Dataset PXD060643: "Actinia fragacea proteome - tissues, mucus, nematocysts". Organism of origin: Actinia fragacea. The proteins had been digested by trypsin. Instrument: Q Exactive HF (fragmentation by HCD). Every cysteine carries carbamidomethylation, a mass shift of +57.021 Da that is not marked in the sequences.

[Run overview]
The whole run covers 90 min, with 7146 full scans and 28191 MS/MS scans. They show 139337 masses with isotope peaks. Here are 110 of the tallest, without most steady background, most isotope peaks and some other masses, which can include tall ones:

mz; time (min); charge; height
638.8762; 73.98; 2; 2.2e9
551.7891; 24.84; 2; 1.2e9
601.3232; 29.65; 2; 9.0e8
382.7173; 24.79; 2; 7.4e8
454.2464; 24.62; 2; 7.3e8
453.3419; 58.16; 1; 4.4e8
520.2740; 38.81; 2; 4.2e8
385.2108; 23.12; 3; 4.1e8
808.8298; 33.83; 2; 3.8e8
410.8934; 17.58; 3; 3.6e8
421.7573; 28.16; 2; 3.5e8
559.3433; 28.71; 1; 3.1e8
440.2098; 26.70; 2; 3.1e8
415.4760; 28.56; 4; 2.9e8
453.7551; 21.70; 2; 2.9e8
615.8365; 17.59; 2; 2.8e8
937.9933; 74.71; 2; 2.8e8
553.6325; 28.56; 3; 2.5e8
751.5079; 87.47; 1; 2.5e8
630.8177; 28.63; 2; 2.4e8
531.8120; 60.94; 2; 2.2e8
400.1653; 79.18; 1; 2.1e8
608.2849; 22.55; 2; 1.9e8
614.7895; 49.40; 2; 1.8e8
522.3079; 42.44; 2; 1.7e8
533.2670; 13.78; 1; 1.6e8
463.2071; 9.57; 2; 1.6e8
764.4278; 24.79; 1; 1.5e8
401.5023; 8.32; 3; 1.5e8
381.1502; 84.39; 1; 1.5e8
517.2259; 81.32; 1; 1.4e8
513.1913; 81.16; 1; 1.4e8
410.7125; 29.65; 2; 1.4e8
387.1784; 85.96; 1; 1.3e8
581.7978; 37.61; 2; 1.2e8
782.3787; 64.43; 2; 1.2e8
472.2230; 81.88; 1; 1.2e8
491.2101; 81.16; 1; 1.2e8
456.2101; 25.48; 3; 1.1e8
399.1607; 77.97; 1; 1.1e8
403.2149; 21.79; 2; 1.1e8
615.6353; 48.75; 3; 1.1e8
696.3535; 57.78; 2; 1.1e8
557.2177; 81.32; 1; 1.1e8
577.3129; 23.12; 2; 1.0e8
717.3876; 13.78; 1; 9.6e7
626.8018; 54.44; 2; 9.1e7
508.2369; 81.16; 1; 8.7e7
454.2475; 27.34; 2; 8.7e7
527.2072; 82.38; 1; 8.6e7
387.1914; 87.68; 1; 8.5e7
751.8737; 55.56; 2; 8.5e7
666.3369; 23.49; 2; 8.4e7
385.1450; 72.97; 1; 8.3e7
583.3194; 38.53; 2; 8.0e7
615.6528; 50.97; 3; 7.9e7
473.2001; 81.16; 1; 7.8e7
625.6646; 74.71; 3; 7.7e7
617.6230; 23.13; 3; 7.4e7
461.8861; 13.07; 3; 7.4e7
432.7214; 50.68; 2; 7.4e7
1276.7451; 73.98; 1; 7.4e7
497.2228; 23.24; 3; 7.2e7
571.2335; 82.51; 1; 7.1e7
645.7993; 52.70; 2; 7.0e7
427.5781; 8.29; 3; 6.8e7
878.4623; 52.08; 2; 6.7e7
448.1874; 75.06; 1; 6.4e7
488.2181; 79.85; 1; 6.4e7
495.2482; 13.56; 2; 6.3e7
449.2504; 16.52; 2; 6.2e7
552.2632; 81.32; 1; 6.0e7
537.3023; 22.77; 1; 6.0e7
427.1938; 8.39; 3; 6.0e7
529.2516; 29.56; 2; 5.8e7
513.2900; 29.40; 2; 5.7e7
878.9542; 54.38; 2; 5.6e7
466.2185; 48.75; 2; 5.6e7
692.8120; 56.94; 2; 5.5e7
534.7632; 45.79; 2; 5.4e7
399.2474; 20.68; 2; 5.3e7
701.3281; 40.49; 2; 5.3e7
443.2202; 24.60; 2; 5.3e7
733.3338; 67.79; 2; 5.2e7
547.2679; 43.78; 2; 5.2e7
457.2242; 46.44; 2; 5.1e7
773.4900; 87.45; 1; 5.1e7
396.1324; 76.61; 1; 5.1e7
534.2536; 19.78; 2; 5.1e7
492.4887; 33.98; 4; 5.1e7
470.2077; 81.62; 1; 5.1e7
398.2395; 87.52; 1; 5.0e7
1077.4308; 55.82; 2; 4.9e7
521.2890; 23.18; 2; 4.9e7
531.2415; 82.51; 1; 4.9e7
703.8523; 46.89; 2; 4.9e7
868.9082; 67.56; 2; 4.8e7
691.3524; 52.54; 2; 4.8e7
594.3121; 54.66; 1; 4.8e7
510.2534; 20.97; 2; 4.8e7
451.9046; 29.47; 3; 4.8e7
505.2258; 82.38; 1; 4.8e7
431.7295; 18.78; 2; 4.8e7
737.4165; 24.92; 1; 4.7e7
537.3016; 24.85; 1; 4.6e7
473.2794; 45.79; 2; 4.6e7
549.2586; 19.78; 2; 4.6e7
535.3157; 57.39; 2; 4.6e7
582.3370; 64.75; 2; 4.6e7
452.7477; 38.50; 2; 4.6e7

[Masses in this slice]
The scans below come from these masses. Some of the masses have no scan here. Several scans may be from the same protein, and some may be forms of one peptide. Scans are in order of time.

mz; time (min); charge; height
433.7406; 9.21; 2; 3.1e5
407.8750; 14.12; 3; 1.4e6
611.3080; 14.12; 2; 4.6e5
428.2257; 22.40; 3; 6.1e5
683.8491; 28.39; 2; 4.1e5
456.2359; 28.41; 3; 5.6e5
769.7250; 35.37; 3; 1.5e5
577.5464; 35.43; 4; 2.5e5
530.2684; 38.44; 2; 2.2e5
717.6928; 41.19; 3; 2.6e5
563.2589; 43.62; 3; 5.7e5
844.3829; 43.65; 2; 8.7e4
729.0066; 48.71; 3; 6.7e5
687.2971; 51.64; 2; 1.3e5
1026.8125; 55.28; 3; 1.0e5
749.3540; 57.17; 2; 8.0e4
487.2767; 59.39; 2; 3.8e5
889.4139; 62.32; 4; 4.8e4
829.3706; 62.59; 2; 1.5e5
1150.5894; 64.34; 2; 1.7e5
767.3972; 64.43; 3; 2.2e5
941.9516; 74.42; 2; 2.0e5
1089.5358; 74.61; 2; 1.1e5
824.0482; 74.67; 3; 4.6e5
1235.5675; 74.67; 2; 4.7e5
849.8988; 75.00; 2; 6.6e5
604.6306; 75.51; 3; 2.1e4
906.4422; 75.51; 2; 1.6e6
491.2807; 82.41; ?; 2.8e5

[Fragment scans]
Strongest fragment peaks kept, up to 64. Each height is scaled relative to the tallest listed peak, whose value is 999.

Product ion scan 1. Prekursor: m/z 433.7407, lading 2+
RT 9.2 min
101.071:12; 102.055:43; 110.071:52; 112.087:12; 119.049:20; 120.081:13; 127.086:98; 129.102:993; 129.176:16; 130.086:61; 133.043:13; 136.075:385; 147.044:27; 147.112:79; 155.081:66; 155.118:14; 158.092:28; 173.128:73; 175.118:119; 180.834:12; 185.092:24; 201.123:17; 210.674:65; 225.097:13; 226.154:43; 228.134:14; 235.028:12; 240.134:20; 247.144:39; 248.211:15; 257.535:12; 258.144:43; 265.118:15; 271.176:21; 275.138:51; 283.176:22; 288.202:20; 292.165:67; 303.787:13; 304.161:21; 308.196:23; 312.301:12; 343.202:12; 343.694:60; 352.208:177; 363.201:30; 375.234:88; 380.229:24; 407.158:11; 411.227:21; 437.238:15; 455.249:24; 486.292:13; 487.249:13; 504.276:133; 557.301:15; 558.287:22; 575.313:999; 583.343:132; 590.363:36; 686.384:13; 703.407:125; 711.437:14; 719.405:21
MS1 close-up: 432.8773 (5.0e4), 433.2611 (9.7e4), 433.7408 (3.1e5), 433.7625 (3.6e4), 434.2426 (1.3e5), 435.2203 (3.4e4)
Suggested sequence: YKAESLR
Confidence: near certain, 98%
Other contenders: none close
From: Tight junction protein ZO-1-like isoform X1 (LOC116307187, A0A6P8J083, Actinia tenebrosa)
Fragment matches:
ion	m/z
immonium E	102.055
immonium R-NH3	112.087
immonium Y	136.075
y1-NH3	158.092
internal SL-CO	173.128
y1	175.118
internal SL	201.123
y2-NH3	271.176
b2-NH3	275.138
y2	288.202
b2	292.165
y6-H2O(2+)	343.202
y6-NH3(2+)	343.694
y6(2+)	352.208
b3	363.201
y3	375.234
y4-NH3	487.249
y4	504.276
y5-H2O	557.301
y5-NH3	558.287
y5	575.313
y6-NH3	686.384
y6	703.407

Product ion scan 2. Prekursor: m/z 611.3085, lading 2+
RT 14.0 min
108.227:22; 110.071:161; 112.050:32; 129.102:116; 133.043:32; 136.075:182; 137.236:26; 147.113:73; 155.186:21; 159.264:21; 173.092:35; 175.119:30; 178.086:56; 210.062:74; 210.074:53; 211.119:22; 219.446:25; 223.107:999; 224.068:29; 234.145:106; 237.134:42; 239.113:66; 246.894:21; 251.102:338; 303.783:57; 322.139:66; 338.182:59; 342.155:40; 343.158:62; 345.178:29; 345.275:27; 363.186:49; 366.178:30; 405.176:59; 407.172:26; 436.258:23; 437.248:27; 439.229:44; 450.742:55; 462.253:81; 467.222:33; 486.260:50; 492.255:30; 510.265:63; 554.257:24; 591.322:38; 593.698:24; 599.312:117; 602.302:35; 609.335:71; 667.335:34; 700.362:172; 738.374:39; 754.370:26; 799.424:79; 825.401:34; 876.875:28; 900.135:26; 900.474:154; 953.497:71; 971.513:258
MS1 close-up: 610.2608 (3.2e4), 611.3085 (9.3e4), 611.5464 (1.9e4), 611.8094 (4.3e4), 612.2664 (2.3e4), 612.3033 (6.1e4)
Suggested sequence: SYATVTHVESK
Confidence: near certain, 99%
Other contenders: none close
From: Tight junction protein ZO-1-like isoform X1 (LOC116307187, A0A6P8J083, Actinia tenebrosa)
Fragment matches:
ion	m/z
immonium H	110.071
y1-H2O	129.102
immonium Y	136.075
y1	147.113
internal AT	173.092
internal TH-CO	211.119
a2	223.107
y2	234.145
internal HV	237.134
internal TH	239.113
b2	251.102
b3	322.139
internal VTH	338.182
y3-H2O	345.178
y3	363.186
internal HVE	366.178
b4-H2O	405.176
internal VTHV	437.248
internal TVTH	439.229
y8(2+)	450.742
y4	462.253
internal THVE	467.222
y9(2+)	486.260
y5	599.312
precursor-H2O(2+)	602.302
y6	700.362
y7	799.424
y8	900.474
y9-H2O	953.497
y9	971.513

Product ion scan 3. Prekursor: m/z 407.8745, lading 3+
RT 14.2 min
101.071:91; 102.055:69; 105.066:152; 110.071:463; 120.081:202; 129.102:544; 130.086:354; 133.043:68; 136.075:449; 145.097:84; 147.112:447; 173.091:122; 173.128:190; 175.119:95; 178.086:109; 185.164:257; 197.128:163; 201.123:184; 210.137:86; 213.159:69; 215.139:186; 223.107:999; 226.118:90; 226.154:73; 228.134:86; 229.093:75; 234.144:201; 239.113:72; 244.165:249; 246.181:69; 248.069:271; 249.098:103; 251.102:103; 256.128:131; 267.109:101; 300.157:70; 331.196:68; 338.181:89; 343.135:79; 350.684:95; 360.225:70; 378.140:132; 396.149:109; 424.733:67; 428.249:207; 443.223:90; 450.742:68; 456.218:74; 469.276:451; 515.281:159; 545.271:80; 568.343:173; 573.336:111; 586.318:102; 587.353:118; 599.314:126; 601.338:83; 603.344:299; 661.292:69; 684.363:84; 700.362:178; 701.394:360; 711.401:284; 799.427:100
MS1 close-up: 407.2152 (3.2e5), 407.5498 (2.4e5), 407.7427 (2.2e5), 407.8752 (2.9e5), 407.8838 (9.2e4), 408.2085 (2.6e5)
The same neutral mass as scan 2, in a different charge state and at about the same time. The peaks in common include that scan's b2, y1, y2, y5, y6, y7 and y8(2+).
Suggested sequence: SYATVTHVESK
Confidence: near certain, 99%
Other contenders: none close
From: Tight junction protein ZO-1-like isoform X1 (LOC116307187, A0A6P8J083, Actinia tenebrosa)
Fragment matches:
ion	m/z
immonium E	102.055
immonium H	110.071
y1-H2O	129.102
y1-NH3	130.086
immonium Y	136.075
y1	147.112
y3-H2O(2+)	173.091
a2	223.107
y2	234.144
b2	251.102
y5(2+)	300.157
internal VTH	338.181
y6(2+)	350.684
y8(2+)	450.742
y5	599.314
y6	700.362
y7	799.427

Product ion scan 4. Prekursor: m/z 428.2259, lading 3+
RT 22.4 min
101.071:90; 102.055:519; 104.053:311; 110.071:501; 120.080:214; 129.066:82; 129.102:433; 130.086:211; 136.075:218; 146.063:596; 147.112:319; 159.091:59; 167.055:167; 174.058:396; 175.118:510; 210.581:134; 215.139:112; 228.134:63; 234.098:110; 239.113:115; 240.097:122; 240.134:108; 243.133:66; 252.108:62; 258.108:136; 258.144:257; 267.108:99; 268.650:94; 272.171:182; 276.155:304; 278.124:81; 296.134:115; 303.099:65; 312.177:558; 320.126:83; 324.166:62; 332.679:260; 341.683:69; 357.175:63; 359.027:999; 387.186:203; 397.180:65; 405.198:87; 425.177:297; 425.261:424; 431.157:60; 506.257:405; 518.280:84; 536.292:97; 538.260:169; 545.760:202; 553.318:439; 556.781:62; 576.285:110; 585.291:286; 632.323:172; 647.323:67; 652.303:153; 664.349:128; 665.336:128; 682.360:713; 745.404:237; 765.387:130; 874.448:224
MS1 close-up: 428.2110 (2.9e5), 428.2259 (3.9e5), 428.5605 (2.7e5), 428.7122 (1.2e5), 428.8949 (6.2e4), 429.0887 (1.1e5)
Suggested sequence: IGTHEINIEEK
Confidence: near certain, 99%
Other contenders: none close
From: Ras GTPase-activating protein-binding protein 1-like (LOC116297612, A0A6P8I1S4, Actinia tenebrosa)
Fragment matches:
ion	m/z
immonium E	102.055
immonium H	110.071
y1-H2O	129.102
y1-NH3	130.086
y1	147.112
y2-H2O	258.144
y2	276.155
internal GTH-H2O	278.124
internal GTH	296.134
internal EIN	357.175
y3-H2O	387.186
y3	405.198
internal GTHE	425.177
y8(2+)	506.257
y4	518.280
b5	538.260
y9(2+)	556.781
y10-H2O(2+)	576.285
y10(2+)	585.291
y5	632.323
y6	745.404
b7	765.387
y7	874.448

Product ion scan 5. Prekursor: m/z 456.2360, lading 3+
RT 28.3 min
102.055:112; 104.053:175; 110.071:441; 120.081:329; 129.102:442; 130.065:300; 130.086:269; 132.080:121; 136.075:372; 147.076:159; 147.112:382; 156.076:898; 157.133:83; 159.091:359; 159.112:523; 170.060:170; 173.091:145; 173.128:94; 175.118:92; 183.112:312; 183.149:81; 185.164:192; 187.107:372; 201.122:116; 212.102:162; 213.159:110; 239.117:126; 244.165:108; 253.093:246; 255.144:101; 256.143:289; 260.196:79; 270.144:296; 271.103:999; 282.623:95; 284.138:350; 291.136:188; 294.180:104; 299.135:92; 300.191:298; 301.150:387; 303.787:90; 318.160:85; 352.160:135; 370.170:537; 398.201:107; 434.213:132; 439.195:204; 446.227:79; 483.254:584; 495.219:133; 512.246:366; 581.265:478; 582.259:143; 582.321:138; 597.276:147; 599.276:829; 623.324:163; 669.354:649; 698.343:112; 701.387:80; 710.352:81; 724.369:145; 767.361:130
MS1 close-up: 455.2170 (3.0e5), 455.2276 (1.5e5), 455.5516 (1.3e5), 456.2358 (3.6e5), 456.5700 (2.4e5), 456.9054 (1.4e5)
Suggested sequence: KGDPNSVSVLVDH
Confidence: near certain, 99%
Other contenders: none close
From: Tight junction protein ZO-1-like isoform X1 (LOC116307187, A0A6P8J083, Actinia tenebrosa)
Fragment matches:
ion	m/z
immonium H	110.071
y1	156.076
internal SV-CO	159.112
internal VL-CO	185.164
internal SV	187.107
internal PN	212.102
internal VL	213.159
y2-H2O	253.093
y2	271.103
b6-H2O(2+)	291.136
internal PNS	299.135
internal SVL	300.191
b3	301.150
y3-H2O	352.160
y3	370.170
b4	398.201
b9-NH3(2+)	434.213
y4	483.254
b5-NH3	495.219
b5	512.246
b6-H2O	581.265
y5	582.321
b6	599.276
y6	669.354
b7	698.343
b8-H2O	767.361

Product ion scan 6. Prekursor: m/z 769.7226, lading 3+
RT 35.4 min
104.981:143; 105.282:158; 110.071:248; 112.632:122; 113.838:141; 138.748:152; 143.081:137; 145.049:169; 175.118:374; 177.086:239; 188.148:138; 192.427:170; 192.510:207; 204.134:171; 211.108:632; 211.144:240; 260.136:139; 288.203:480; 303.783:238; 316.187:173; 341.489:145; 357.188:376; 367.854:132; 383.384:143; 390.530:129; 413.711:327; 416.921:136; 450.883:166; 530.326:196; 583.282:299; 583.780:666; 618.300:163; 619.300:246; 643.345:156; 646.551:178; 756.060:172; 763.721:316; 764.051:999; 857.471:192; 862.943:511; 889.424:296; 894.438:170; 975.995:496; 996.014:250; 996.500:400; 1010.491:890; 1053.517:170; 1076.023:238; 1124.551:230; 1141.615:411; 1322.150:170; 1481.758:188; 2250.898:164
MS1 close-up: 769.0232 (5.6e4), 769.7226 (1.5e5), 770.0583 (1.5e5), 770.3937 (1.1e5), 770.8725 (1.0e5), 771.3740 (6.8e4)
Suggested sequence: RAEPESRPQDAVNPTELELR
Confidence: very likely, 90%
Other contenders: none close
From: Tight junction protein ZO-1-like isoform X1 (LOC116307187, A0A6P8J083, Actinia tenebrosa)
Fragment matches:
ion	m/z
y1	175.118
y2	288.203
b3	357.188
b7(2+)	413.711
y4	530.326
b5	583.282
b10(2+)	583.780
b11(2+)	619.300
precursor-H2O(3+)	763.721
precursor-NH3(3+)	764.051
y7	857.471
y15(2+)	862.943
b16(2+)	889.424
y17(2+)	975.995
b18(2+)	1010.491
y10	1141.615
y13	1481.758

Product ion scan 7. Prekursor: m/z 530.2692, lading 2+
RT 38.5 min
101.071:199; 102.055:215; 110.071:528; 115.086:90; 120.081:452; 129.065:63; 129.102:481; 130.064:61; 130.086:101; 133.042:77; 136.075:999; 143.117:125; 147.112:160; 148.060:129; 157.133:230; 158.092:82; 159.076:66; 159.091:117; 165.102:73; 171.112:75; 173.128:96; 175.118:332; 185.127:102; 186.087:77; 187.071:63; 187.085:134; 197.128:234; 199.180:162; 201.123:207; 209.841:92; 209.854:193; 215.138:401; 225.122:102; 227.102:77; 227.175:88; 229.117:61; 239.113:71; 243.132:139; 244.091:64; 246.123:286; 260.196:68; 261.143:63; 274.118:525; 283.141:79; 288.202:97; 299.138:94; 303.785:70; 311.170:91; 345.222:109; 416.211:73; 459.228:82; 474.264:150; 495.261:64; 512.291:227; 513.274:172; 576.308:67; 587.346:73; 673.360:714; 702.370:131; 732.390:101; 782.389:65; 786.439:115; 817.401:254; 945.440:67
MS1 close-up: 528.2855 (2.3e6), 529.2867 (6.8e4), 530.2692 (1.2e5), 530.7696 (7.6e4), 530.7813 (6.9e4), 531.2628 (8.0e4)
Suggested sequence: EIDDIEIGR
Confidence: near certain, 99%
Other contenders: none close
From: Tight junction protein ZO-1-like isoform X1 (LOC116307187, A0A6P8J083, Actinia tenebrosa)
Fragment matches:
ion	m/z
a1	102.055
y1-NH3	158.092
y1	175.118
a2	215.138
b2-H2O	225.122
b2	243.132
y3	345.222
y4	474.264
y5	587.346
y6	702.370
y7	817.401

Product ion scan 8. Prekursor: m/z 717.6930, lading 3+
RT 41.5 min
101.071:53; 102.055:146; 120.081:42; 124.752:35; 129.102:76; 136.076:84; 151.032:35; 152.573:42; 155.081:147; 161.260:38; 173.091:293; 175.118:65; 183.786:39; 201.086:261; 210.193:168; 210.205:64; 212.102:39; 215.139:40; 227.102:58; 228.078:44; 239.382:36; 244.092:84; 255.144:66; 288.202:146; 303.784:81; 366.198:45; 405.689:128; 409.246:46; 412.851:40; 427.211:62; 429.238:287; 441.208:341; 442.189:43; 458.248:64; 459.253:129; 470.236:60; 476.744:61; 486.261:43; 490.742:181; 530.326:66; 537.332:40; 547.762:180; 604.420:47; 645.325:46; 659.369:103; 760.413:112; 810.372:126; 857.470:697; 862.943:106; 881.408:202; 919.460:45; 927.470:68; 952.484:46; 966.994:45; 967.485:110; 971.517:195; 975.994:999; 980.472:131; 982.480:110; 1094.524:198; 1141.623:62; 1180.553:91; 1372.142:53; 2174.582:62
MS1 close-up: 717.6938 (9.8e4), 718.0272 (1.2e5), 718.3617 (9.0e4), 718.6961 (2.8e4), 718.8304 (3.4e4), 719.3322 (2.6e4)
Relative to scan 6, the neutral mass is about 156.09 Da lighter. Shared peaks include that scan's y1, y2, y4, y7, y10, y15(2+) and y17(2+).
Suggested sequence: AEPESRPQDAVNPTELELR
Confidence: near certain, 99%
Other contenders: none close
From: Tight junction protein ZO-1-like isoform X1 (LOC116307187, A0A6P8J083, Actinia tenebrosa)
Fragment matches:
ion	m/z
immonium Q	101.071
immonium E	102.055
a2	173.091
y1	175.118
b2	201.086
internal NP	212.102
internal EP	227.102
internal QD	244.092
y2	288.202
y7(2+)	429.238
internal NPTE	442.189
internal PESR	470.236
y8(2+)	486.261
y4	530.326
y5	659.369
y6	760.413
y7	857.470
y15(2+)	862.943
y16(2+)	927.470
y17-H2O(2+)	966.994
y17-NH3(2+)	967.485
y8	971.517
y17(2+)	975.994
b18-NH3(2+)	980.472
y10	1141.623
b11	1180.553

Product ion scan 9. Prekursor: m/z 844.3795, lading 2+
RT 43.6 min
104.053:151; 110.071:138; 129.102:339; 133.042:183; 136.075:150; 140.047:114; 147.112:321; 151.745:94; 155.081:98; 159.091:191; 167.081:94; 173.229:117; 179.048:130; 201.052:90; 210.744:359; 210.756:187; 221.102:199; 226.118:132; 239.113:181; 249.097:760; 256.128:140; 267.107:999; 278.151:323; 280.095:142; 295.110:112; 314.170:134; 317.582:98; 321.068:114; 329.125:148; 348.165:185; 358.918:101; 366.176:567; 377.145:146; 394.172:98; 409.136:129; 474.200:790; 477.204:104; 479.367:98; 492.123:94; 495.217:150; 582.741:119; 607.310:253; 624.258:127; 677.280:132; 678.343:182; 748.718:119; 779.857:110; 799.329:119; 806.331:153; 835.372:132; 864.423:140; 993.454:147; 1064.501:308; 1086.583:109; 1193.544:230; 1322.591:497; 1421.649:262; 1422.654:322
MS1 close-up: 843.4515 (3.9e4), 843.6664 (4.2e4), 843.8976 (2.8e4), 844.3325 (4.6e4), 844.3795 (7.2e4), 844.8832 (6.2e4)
Suggested sequence: EHVEEAEWATEVMK
Confidence: very likely, 90%
Other contenders: none close
From: Betaine--homocysteine S-methyltransferase 1-like isoform X1 (LOC116297504, A0A6P8I1E8, Actinia tenebrosa)
Fragment matches:
ion	m/z
immonium M	104.053
immonium H	110.071
y1-H2O	129.102
y1	147.112
immonium W	159.091
a2	239.113
b2-H2O	249.097
b2	267.107
y2	278.151
b3-H2O	348.165
b3	366.176
b4-H2O	477.204
b4	495.217
b10-H2O(2+)	582.741
y5	607.310
b5	624.258
b6-H2O	677.280
y6	678.343
y13(2+)	779.857
b7-H2O	806.331
precursor-H2O(2+)	835.372
y7	864.423
y8	993.454
y9	1064.501
y10	1193.544
y11	1322.591
y12	1421.649
y12 isotope	1422.654

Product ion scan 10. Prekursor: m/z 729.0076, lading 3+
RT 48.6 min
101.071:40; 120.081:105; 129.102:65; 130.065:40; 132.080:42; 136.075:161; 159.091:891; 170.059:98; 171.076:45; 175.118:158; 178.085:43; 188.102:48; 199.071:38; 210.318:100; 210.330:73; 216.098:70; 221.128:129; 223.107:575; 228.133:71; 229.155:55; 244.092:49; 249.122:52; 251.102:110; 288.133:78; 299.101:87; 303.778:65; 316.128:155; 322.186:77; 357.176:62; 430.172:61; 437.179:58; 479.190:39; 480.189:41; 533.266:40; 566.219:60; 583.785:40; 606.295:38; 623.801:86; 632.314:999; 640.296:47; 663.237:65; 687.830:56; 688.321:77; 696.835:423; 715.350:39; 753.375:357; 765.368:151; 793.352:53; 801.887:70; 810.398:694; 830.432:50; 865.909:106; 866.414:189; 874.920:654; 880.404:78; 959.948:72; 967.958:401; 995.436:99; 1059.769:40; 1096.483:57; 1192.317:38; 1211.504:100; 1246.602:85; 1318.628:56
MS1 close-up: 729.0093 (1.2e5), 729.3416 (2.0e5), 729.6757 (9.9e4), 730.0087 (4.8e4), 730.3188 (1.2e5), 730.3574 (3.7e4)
Suggested sequence: no confident match

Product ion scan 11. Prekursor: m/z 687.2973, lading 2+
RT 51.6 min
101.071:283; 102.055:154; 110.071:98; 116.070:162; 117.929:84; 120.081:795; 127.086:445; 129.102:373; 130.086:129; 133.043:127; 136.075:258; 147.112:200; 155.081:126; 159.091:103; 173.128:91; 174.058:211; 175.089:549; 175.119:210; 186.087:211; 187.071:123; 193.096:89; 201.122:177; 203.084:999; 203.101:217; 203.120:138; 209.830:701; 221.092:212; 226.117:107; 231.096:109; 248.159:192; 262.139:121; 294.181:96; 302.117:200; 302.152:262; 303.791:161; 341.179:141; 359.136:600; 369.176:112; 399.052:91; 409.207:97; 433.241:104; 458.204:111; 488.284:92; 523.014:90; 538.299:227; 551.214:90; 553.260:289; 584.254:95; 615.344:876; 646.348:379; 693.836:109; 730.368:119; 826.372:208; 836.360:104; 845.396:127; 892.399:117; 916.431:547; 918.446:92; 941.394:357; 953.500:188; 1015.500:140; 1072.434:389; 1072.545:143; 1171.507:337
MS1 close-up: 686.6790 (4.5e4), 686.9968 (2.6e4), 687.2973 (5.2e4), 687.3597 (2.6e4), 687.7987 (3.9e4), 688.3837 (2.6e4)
Suggested sequence: AMVMDCIGSFDK
Confidence: near certain, 99%
Other contenders: none close
From: Uncharacterized protein LOC116290842 (LOC116290842, A0A6P8HFQ7, Actinia tenebrosa)
Fragment matches:
ion	m/z
immonium F	120.081
y1-H2O	129.102
y1-NH3	130.086
immonium C(cam)	133.043
y1	147.112
a2	175.089
b2	203.084
y2	262.139
b3	302.152
y3	409.207
y5	553.260
y7	826.372
y8	941.394
y9	1072.434
y10	1171.507

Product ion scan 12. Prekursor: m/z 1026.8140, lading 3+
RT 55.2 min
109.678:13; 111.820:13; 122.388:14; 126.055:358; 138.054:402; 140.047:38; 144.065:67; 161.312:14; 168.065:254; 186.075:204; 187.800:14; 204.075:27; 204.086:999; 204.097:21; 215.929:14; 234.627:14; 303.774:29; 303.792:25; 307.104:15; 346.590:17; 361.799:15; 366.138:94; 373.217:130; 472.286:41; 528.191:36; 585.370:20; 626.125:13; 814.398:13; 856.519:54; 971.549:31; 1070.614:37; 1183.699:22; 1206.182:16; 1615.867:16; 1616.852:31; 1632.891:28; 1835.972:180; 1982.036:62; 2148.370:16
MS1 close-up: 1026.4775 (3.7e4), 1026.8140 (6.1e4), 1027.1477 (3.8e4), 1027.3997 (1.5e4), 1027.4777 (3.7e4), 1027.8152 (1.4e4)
Suggested sequence: YN(HexNAc4Hex3Fuc1)ATLVDGTLLVPTR isolated at M+1
Confidence: very likely, 90%
Other contenders: none close
From: peptidylprolyl isomerase (LOC116307798, A0A6P8J857, Actinia tenebrosa)
Fragment matches:
ion	m/z
HexNAc fragment oxonium	138.054
HexNAc fragment oxonium	144.065
HexNAc-2H2O oxonium	168.065
HexNAc-H2O oxonium	186.075
HexNAc oxonium	204.086
HexHexNAc oxonium	366.138
y3	373.217
y4	472.286
Hex2HexNAc oxonium	528.191
y5	585.370
y8	856.519
y9	971.549
y10	1070.614
y11	1183.699
Y0	1632.891
Y1	1835.972
Y1+Fuc	1982.036

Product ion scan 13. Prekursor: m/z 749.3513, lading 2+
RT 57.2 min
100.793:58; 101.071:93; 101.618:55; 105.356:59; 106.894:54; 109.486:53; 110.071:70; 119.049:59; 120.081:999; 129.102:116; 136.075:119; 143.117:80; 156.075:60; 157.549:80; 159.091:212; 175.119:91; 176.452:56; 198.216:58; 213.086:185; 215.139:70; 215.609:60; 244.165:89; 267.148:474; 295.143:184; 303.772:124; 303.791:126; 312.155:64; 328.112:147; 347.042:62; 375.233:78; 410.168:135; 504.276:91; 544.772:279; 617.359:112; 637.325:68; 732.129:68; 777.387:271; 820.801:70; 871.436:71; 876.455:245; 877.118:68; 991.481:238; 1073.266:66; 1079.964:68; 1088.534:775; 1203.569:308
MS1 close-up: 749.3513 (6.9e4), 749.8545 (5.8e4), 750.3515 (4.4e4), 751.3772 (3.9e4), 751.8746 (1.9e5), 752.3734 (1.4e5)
Suggested sequence: FFDPDVCIETVR
Confidence: near certain, 99%
Other contenders: none close
From: Betaine--homocysteine S-methyltransferase 1-like isoform X1 (LOC116297504, A0A6P8I1E8, Actinia tenebrosa)
Fragment matches:
ion	m/z
immonium F	120.081
y1	175.119
internal DP	213.086
a2	267.148
b2	295.143
internal PDV	312.155
internal DPD	328.112
y3	375.233
b3	410.168
y4	504.276
y9(2+)	544.772
y5	617.359
y6	777.387
y7	876.455
y8	991.481
y9	1088.534
y10	1203.569

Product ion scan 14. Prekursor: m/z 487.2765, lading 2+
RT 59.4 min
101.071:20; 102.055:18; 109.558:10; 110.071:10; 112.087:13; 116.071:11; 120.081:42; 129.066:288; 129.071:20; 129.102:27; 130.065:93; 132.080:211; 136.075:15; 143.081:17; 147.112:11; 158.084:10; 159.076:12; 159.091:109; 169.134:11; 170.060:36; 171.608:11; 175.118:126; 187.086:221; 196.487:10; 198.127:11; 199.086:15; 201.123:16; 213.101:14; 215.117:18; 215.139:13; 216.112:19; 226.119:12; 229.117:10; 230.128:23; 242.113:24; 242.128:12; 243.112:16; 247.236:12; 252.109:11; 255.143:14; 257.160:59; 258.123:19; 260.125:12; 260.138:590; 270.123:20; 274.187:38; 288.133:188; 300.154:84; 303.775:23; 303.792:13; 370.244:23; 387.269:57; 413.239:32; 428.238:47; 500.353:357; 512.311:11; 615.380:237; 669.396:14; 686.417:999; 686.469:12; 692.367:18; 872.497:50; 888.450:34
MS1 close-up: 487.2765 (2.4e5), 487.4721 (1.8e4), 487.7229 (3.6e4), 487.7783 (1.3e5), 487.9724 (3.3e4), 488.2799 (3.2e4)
Suggested sequence: TWADLLVR
Confidence: near certain, 99%
Other contenders: none close
From: Ras GTPase-activating protein-binding protein 1-like (LOC116297612, A0A6P8I1S4, Actinia tenebrosa)
Fragment matches:
ion	m/z
immonium R-NH3	112.087
immonium W	159.091
y1	175.118
internal DL-CO	201.123
internal DL	229.117
internal WA-CO	230.128
y2-NH3	257.160
internal WA	258.123
a2	260.138
b2-H2O	270.123
y2	274.187
b2	288.133
internal ADL	300.154
y3-NH3	370.244
y3	387.269
internal ADLL	413.239
y7-NH3(2+)	428.238
y4	500.353
y5	615.380
y6-NH3	669.396
y6	686.417
y7	872.497

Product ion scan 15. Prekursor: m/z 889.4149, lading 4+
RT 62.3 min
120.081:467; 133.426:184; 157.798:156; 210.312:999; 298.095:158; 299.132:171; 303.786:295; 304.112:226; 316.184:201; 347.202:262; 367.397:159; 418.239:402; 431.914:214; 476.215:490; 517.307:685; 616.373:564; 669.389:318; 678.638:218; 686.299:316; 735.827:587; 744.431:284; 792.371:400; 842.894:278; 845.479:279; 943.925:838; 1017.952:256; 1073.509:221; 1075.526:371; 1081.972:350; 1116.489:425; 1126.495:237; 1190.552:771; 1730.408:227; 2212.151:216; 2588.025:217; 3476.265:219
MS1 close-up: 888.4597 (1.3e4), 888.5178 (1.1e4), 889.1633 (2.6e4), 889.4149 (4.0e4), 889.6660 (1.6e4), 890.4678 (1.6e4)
Suggested sequence: VADFEAHRDDSQVITSDFESLDDDTQVVATAR isolated at M+2
Confidence: very likely, 90%
Other contenders: none close
From: Tight junction protein ZO-1-like isoform X1 (LOC116307187, A0A6P8J083, Actinia tenebrosa)
Fragment matches:
ion	m/z
immonium F	120.081
internal TSD	304.112
y3	347.202
y4	418.239
y5	517.307
y6	616.373
b18(3+)	678.638
b12(2+)	686.299
b13(2+)	735.827
y7	744.431
b14(2+)	792.371
b15(2+)	842.894
y8	845.479
b17(2+)	943.925
y10	1075.526
b19(2+)	1081.972
b20-H2O(2+)	1116.489
y11	1190.552

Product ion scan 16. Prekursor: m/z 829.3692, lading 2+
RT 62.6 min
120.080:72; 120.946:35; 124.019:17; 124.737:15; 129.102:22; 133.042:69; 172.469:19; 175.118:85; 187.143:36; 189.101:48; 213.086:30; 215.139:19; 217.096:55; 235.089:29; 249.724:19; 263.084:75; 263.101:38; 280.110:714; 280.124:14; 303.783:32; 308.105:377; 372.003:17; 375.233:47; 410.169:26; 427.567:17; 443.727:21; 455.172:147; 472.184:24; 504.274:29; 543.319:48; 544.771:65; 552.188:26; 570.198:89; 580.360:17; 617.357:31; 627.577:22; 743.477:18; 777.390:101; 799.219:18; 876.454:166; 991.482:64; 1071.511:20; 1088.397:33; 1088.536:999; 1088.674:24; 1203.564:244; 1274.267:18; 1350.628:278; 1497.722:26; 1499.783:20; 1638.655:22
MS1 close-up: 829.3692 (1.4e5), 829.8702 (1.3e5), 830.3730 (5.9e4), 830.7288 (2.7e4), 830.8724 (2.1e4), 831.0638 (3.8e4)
Against scan 13, the neutral mass is about 160.04 Da heavier. The peaks in common include scan 13's y4, y5, y6, y7, y8, y9, y9(2+) and y10. Moved by the same mass: that scan's b2 to 455.172 (b3 here), b3 to 570.198 (b4 here).
Suggested sequence: CFFDPDVCIETVR
Confidence: near certain, 99%
Other contenders: none close
From: Betaine--homocysteine S-methyltransferase 1-like isoform X1 (LOC116297504, A0A6P8I1E8, Actinia tenebrosa)
Fragment matches:
ion	m/z
immonium F	120.080
a1	133.042
y1	175.118
internal DP	213.086
internal FD	263.101
a2	280.110
b2	308.105
y3	375.233
internal FFD	410.169
b3	455.172
internal PDVC	472.184
y4	504.274
y9(2+)	544.771
b4-H2O	552.188
b4	570.198
y5	617.357
y6	777.390
y7	876.454
y8	991.482
y9-NH3	1071.511
y9	1088.536
y10	1203.564
y11	1350.628

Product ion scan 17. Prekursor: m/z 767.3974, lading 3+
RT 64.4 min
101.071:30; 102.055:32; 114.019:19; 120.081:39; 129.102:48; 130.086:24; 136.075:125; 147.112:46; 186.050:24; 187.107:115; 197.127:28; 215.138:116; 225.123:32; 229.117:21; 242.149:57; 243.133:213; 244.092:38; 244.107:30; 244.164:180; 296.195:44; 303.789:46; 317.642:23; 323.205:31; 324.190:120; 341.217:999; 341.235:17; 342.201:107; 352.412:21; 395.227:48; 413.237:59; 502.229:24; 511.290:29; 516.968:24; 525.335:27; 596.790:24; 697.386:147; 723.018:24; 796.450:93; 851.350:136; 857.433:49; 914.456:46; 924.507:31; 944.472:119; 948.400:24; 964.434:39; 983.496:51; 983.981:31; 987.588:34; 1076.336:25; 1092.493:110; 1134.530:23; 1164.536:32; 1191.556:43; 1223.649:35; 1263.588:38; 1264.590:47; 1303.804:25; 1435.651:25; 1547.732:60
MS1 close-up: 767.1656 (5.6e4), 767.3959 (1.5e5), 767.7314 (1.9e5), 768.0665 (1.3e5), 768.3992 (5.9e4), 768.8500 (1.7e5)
Suggested sequence: ELVAPPSYGYGELQVGDAIPPK
Confidence: near certain, 99%
Other contenders: none close
From: peptidylprolyl isomerase (LOC116307798, A0A6P8J857, Actinia tenebrosa)
Fragment matches:
ion	m/z
immonium Q	101.071
a1	102.055
y1-H2O	129.102
y1-NH3	130.086
immonium Y	136.075
y1	147.112
a2	215.138
b2-H2O	225.123
internal LQ	242.149
b2	243.133
internal GDA	244.092
y2	244.164
y3-H2O	323.205
b3-H2O	324.190
y3	341.217
b3	342.201
b4-H2O	395.227
b4	413.237
internal PPSYG	502.229
y5	525.335
y7	697.386
y8	796.450
b8	857.433
b9	914.456
y9	924.507
y18(2+)	944.472
b11	1134.530
y12	1223.649
b12	1263.588
b12 isotope	1264.590

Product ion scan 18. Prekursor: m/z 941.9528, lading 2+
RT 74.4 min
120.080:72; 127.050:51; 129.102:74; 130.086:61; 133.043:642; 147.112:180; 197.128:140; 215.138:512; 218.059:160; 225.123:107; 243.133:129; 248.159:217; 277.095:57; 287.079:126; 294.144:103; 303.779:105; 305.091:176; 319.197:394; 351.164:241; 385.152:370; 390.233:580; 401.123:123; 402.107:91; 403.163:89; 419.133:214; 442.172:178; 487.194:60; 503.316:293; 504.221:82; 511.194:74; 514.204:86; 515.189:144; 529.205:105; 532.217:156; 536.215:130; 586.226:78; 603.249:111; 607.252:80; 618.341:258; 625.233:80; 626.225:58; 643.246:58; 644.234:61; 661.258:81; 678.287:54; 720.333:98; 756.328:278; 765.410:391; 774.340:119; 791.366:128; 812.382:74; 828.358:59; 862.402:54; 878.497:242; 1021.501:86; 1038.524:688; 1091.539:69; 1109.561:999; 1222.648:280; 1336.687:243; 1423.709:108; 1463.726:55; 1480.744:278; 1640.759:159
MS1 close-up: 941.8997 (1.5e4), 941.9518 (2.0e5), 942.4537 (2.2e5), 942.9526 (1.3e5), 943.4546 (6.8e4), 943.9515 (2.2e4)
Suggested sequence: EICGSNLACLFDIAATK
Confidence: near certain, 99%
Other contenders: none close
From: Mucin-like protein (LOC116296400, A0A6P8HV41, Actinia tenebrosa)
Fragment matches:
ion	m/z
immonium F	120.080
y1-H2O	129.102
y1-NH3	130.086
immonium C(cam)	133.043
y1	147.112
a2	215.138
internal CG	218.059
b2-H2O	225.123
b2	243.133
y2	248.159
internal CGS-H2O	287.079
internal CGS	305.091
y3	319.197
b3-H2O	385.152
y4	390.233
b3	403.163
internal CGSN	419.133
b4-H2O	442.172
y5	503.316
b5-H2O	529.205
internal CLFD	536.215
y6	618.341
b6-H2O	643.246
b6-NH3	644.234
b6	661.258
b7-H2O	756.328
y7	765.410
b7	774.340
y15-NH3(2+)	812.382
b8-NH3	828.358
y8	878.497
y9-NH3	1021.501
y9	1038.524
y10	1109.561
y11	1222.648
y12	1336.687
y13	1423.709
y14	1480.744
y15	1640.759

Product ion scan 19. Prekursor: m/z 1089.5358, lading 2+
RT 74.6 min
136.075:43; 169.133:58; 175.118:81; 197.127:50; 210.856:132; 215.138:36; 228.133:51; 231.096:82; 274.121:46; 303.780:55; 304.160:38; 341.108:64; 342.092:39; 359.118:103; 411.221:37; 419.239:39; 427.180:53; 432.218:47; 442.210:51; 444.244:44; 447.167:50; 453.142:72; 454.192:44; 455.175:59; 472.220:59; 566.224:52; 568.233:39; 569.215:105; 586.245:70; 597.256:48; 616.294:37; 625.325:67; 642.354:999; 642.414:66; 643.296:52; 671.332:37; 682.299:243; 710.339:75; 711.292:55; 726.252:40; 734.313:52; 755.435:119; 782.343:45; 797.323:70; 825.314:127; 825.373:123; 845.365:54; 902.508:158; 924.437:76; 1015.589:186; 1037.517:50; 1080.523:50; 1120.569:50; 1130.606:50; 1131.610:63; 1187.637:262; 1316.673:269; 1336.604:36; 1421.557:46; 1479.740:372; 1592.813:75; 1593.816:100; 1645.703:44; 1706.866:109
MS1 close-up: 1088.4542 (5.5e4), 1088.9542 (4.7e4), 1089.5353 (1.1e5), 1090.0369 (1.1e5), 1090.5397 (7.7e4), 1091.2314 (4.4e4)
Suggested sequence: QDDLNLYEGDIFIPIQER
Confidence: near certain, 99%
Other contenders: none close
From: Metalloendopeptidase (LOC116287250, A0A6P8HAS9, Actinia tenebrosa)
Fragment matches:
ion	m/z
immonium Y	136.075
y1	175.118
internal LN	228.133
y2	304.160
b3-H2O	341.108
b3-NH3	342.092
b3	359.118
y3	432.218
b4-H2O	454.192
b4-NH3	455.175
b5-H2O	568.233
b5-NH3	569.215
b5	586.245
y5-NH3	625.325
y5	642.354
b6-NH3	682.299
y6	755.435
b7-NH3	845.365
y7	902.508
y8	1015.589
precursor-H2O(2+)	1080.523
y9	1130.606
y9 isotope	1131.610
y10	1187.637
y11	1316.673
y12	1479.740
y13	1592.813
y13 isotope	1593.816
y14	1706.866

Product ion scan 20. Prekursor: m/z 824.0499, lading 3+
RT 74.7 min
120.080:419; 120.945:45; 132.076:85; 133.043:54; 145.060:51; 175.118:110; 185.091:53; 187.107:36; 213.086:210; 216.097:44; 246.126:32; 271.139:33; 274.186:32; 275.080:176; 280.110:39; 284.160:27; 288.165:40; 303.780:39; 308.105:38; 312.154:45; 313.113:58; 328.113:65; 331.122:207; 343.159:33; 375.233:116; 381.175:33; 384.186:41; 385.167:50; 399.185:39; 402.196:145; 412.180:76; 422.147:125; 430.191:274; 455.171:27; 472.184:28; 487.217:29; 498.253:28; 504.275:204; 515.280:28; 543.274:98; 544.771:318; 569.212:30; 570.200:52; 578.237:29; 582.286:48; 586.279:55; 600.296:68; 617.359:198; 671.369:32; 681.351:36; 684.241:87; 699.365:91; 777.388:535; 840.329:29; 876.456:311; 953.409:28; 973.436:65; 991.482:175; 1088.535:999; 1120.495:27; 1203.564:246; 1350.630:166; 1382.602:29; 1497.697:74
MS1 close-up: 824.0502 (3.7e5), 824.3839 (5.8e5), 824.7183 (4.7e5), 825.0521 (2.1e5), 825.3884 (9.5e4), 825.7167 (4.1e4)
Compared with scan 16, the neutral mass is about 812.40 Da heavier. Shared peaks include scan 16's y5, y6, y7, y8, y9, y9(2+), y10 and y11. Moved by the same mass: scan 16's b2 to 1120.495 (b11 here), b4 to 1382.602 (b13 here).
Suggested sequence: SGADVIGVNCFFDPDVCIETVR
Confidence: near certain, 99%
Other contenders: none close
From: Betaine--homocysteine S-methyltransferase 1-like isoform X1 (LOC116297504, A0A6P8I1E8, Actinia tenebrosa)
Fragment matches:
ion	m/z
immonium F	120.080
immonium C(cam)	133.043
b2	145.060
y1	175.118
internal DP-CO	185.091
internal DP	213.086
b3	216.097
internal GVN	271.139
y2	274.186
internal NC	275.080
internal CF-CO	280.110
internal CF	308.105
internal PDV	312.154
b4-H2O	313.113
internal DPD	328.113
b4	331.122
internal GADV	343.159
y3	375.233
a5	402.196
b5-H2O	412.180
internal NCF	422.147
b5	430.191
internal CFF	455.171
internal PDVC	472.184
y4	504.275
a6	515.280
b6	543.274
y9(2+)	544.771
internal NCFF	569.212
internal CFFD	570.200
b7-H2O	582.286
b7	600.296
y5	617.359
a8	671.369
b8-H2O	681.351
b8	699.365
y6	777.388
y7	876.456
b10	973.436
y8	991.482
y9	1088.535
b11	1120.495
y10	1203.564
y11	1350.630
b13	1382.602
y12	1497.697

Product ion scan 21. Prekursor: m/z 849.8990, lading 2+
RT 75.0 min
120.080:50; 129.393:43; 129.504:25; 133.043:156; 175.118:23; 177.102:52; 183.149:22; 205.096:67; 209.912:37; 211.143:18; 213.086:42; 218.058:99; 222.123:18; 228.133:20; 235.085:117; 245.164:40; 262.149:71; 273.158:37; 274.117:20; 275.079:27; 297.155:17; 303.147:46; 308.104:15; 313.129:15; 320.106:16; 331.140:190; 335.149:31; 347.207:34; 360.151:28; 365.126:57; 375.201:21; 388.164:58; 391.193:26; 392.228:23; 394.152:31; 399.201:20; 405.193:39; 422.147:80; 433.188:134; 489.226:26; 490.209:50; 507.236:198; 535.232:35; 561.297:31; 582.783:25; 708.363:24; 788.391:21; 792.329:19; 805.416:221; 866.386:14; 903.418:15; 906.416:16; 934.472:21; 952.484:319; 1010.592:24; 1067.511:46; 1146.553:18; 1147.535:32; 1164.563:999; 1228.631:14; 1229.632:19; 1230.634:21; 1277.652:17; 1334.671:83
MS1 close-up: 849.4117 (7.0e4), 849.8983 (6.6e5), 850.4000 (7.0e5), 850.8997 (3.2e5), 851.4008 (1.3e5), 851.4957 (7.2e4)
Suggested sequence: GFCGLPDFPFGLESR
Confidence: near certain, 99%
Other contenders: none close
From: Betaine--homocysteine S-methyltransferase 1-like isoform X1 (LOC116297504, A0A6P8I1E8, Actinia tenebrosa)
Fragment matches:
ion	m/z
immonium F	120.080
immonium C(cam)	133.043
y1	175.118
a2	177.102
internal LP-CO	183.149
b2	205.096
internal LP	211.143
internal PD	213.086
internal CG	218.058
y2	262.149
internal FC	308.104
internal CGL	331.140
internal PDF	360.151
b3	365.126
y3	391.193
a4	394.152
b4	422.147
a5	507.236
b5	535.232
y5	561.297
y10(2+)	582.783
y6	708.363
y7-NH3	788.391
y7	805.416
y8-H2O	934.472
y8	952.484
y9	1067.511
y10-H2O	1146.553
y10-NH3	1147.535
y10	1164.563
y11	1277.652
y12	1334.671

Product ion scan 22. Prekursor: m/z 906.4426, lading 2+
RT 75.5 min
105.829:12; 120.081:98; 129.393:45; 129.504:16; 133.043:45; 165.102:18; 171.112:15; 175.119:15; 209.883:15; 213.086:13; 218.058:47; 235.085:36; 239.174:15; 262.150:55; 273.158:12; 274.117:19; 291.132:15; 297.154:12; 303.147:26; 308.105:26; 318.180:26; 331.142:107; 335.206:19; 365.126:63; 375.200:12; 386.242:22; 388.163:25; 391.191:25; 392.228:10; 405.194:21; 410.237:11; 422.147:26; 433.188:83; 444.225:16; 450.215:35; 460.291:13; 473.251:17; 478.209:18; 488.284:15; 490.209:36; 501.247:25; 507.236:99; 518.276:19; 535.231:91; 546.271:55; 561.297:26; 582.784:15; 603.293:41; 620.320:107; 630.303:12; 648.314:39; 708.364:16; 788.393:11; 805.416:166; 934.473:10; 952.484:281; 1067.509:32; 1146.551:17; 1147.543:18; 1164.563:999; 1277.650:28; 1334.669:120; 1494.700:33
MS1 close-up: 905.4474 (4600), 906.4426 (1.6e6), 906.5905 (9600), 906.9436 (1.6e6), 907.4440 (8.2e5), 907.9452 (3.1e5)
Compared with scan 21, the neutral mass is about 113.09 Da heavier. The peaks in common include scan 21's y6, y7, y8, y9, y10, y10(2+), y11 and y12. Moved by the same mass: scan 21's b2 to 318.180 (b3 here), b3 to 478.209 (b4 here), b4 to 535.231 (b5 here), b5 to 648.314 (b6 here).
Suggested sequence: LGFCGLPDFPFGLESR
Confidence: near certain, 99%
Other contenders: none close
From: Betaine--homocysteine S-methyltransferase 1-like isoform X1 (LOC116297504, A0A6P8I1E8, Actinia tenebrosa)
Fragment matches:
ion	m/z
immonium F	120.081
immonium C(cam)	133.043
b2	171.112
y1	175.119
internal PD	213.086
internal CG	218.058
y2	262.150
internal FC	308.105
b3	318.180
internal CGL	331.142
internal GFC	365.126
y3	391.191
internal GFCG	422.147
a4	450.215
b4	478.209
a5	507.236
b5	535.231
y5	561.297
y10(2+)	582.784
a6	620.320
b6-H2O	630.303
b6	648.314
y6	708.364
y7-NH3	788.393
y7	805.416
y8-H2O	934.473
y8	952.484
y9	1067.509
y10-H2O	1146.551
y10-NH3	1147.543
y10	1164.563
y11	1277.650
y12	1334.669
y13	1494.700

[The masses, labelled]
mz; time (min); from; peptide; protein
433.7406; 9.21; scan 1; YKAESLR; Tight junction protein ZO-1-like isoform X1 (A0A6P8J083)
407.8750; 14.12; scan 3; SYATVTHVESK; Tight junction protein ZO-1-like isoform X1 (A0A6P8J083)
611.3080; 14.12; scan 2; SYATVTHVESK; Tight junction protein ZO-1-like isoform X1 (A0A6P8J083)
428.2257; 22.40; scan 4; IGTHEINIEEK; Ras GTPase-activating protein-binding protein 1-like (A0A6P8I1S4)
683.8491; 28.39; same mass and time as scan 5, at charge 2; KGDPNSVSVLVDH; Tight junction protein ZO-1-like isoform X1 (A0A6P8J083)
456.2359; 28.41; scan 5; KGDPNSVSVLVDH; Tight junction protein ZO-1-like isoform X1 (A0A6P8J083)
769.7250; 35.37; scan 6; RAEPESRPQDAVNPTELELR; Tight junction protein ZO-1-like isoform X1 (A0A6P8J083)
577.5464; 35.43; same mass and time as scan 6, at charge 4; RAEPESRPQDAVNPTELELR; Tight junction protein ZO-1-like isoform X1 (A0A6P8J083)
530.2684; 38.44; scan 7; EIDDIEIGR; Tight junction protein ZO-1-like isoform X1 (A0A6P8J083)
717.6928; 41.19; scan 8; AEPESRPQDAVNPTELELR; Tight junction protein ZO-1-like isoform X1 (A0A6P8J083)
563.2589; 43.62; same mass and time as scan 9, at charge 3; EHVEEAEWATEVMK; Betaine--homocysteine S-methyltransferase 1-like isoform X1 (A0A6P8I1E8)
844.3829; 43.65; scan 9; EHVEEAEWATEVMK; Betaine--homocysteine S-methyltransferase 1-like isoform X1 (A0A6P8I1E8)
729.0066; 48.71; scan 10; no label; -
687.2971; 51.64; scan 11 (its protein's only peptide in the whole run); AMVMDCIGSFDK; Uncharacterized protein LOC116290842 (A0A6P8HFQ7) (rests on one peptide)
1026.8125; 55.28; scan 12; YN(HexNAc4Hex3Fuc1)ATLVDGTLLVPTR isolated at M+1; peptidylprolyl isomerase (A0A6P8J857)
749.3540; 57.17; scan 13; FFDPDVCIETVR; Betaine--homocysteine S-methyltransferase 1-like isoform X1 (A0A6P8I1E8)
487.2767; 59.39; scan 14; TWADLLVR; Ras GTPase-activating protein-binding protein 1-like (A0A6P8I1S4)
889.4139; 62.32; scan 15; VADFEAHRDDSQVITSDFESLDDDTQVVATAR isolated at M+2; Tight junction protein ZO-1-like isoform X1 (A0A6P8J083)
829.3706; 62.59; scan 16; CFFDPDVCIETVR; Betaine--homocysteine S-methyltransferase 1-like isoform X1 (A0A6P8I1E8)
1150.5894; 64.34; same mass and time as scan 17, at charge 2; ELVAPPSYGYGELQVGDAIPPK; peptidylprolyl isomerase (A0A6P8J857)
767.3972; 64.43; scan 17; ELVAPPSYGYGELQVGDAIPPK; peptidylprolyl isomerase (A0A6P8J857)
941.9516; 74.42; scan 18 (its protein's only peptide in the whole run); EICGSNLACLFDIAATK; Mucin-like protein (A0A6P8HV41) (rests on one peptide)
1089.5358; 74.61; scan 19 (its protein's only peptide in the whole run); QDDLNLYEGDIFIPIQER; Metalloendopeptidase (A0A6P8HAS9) (rests on one peptide)
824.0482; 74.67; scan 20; SGADVIGVNCFFDPDVCIETVR; Betaine--homocysteine S-methyltransferase 1-like isoform X1 (A0A6P8I1E8)
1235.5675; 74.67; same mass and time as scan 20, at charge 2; SGADVIGVNCFFDPDVCIETVR; Betaine--homocysteine S-methyltransferase 1-like isoform X1 (A0A6P8I1E8)
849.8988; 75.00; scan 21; GFCGLPDFPFGLESR; Betaine--homocysteine S-methyltransferase 1-like isoform X1 (A0A6P8I1E8)
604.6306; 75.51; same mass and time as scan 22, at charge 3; LGFCGLPDFPFGLESR; Betaine--homocysteine S-methyltransferase 1-like isoform X1 (A0A6P8I1E8)
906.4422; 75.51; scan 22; LGFCGLPDFPFGLESR; Betaine--homocysteine S-methyltransferase 1-like isoform X1 (A0A6P8I1E8)
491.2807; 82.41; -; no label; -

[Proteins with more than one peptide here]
- Scans 1, 2, 3, 5, 6, 7, 8 and 15: 7 peptides of Tight junction protein ZO-1-like isoform X1 (LOC116307187, A0A6P8J083, Actinia tenebrosa). These scans cover residues 41-49, 1254-1280, 1390-1400, 1524-1555 and 1672-1684 of its 1685 residues.
- Scans 4 and 14: 2 peptides of Ras GTPase-activating protein-binding protein 1-like (LOC116297612, A0A6P8I1S4, Actinia tenebrosa). These scans cover residues 295-302 and 419-429 of its 502 residues.
- Scans 9, 13, 16, 20, 21 and 22: 6 peptides of Betaine--homocysteine S-methyltransferase 1-like isoform X1 (LOC116297504, A0A6P8I1E8, Actinia tenebrosa). These scans cover residues 155-168, 201-222 and 256-271 of its 408 residues.
- Scans 12 and 17: 2 peptides of peptidylprolyl isomerase (LOC116307798, A0A6P8J857, Actinia tenebrosa). These scans cover residues 61-75 and 104-125 of its 213 residues.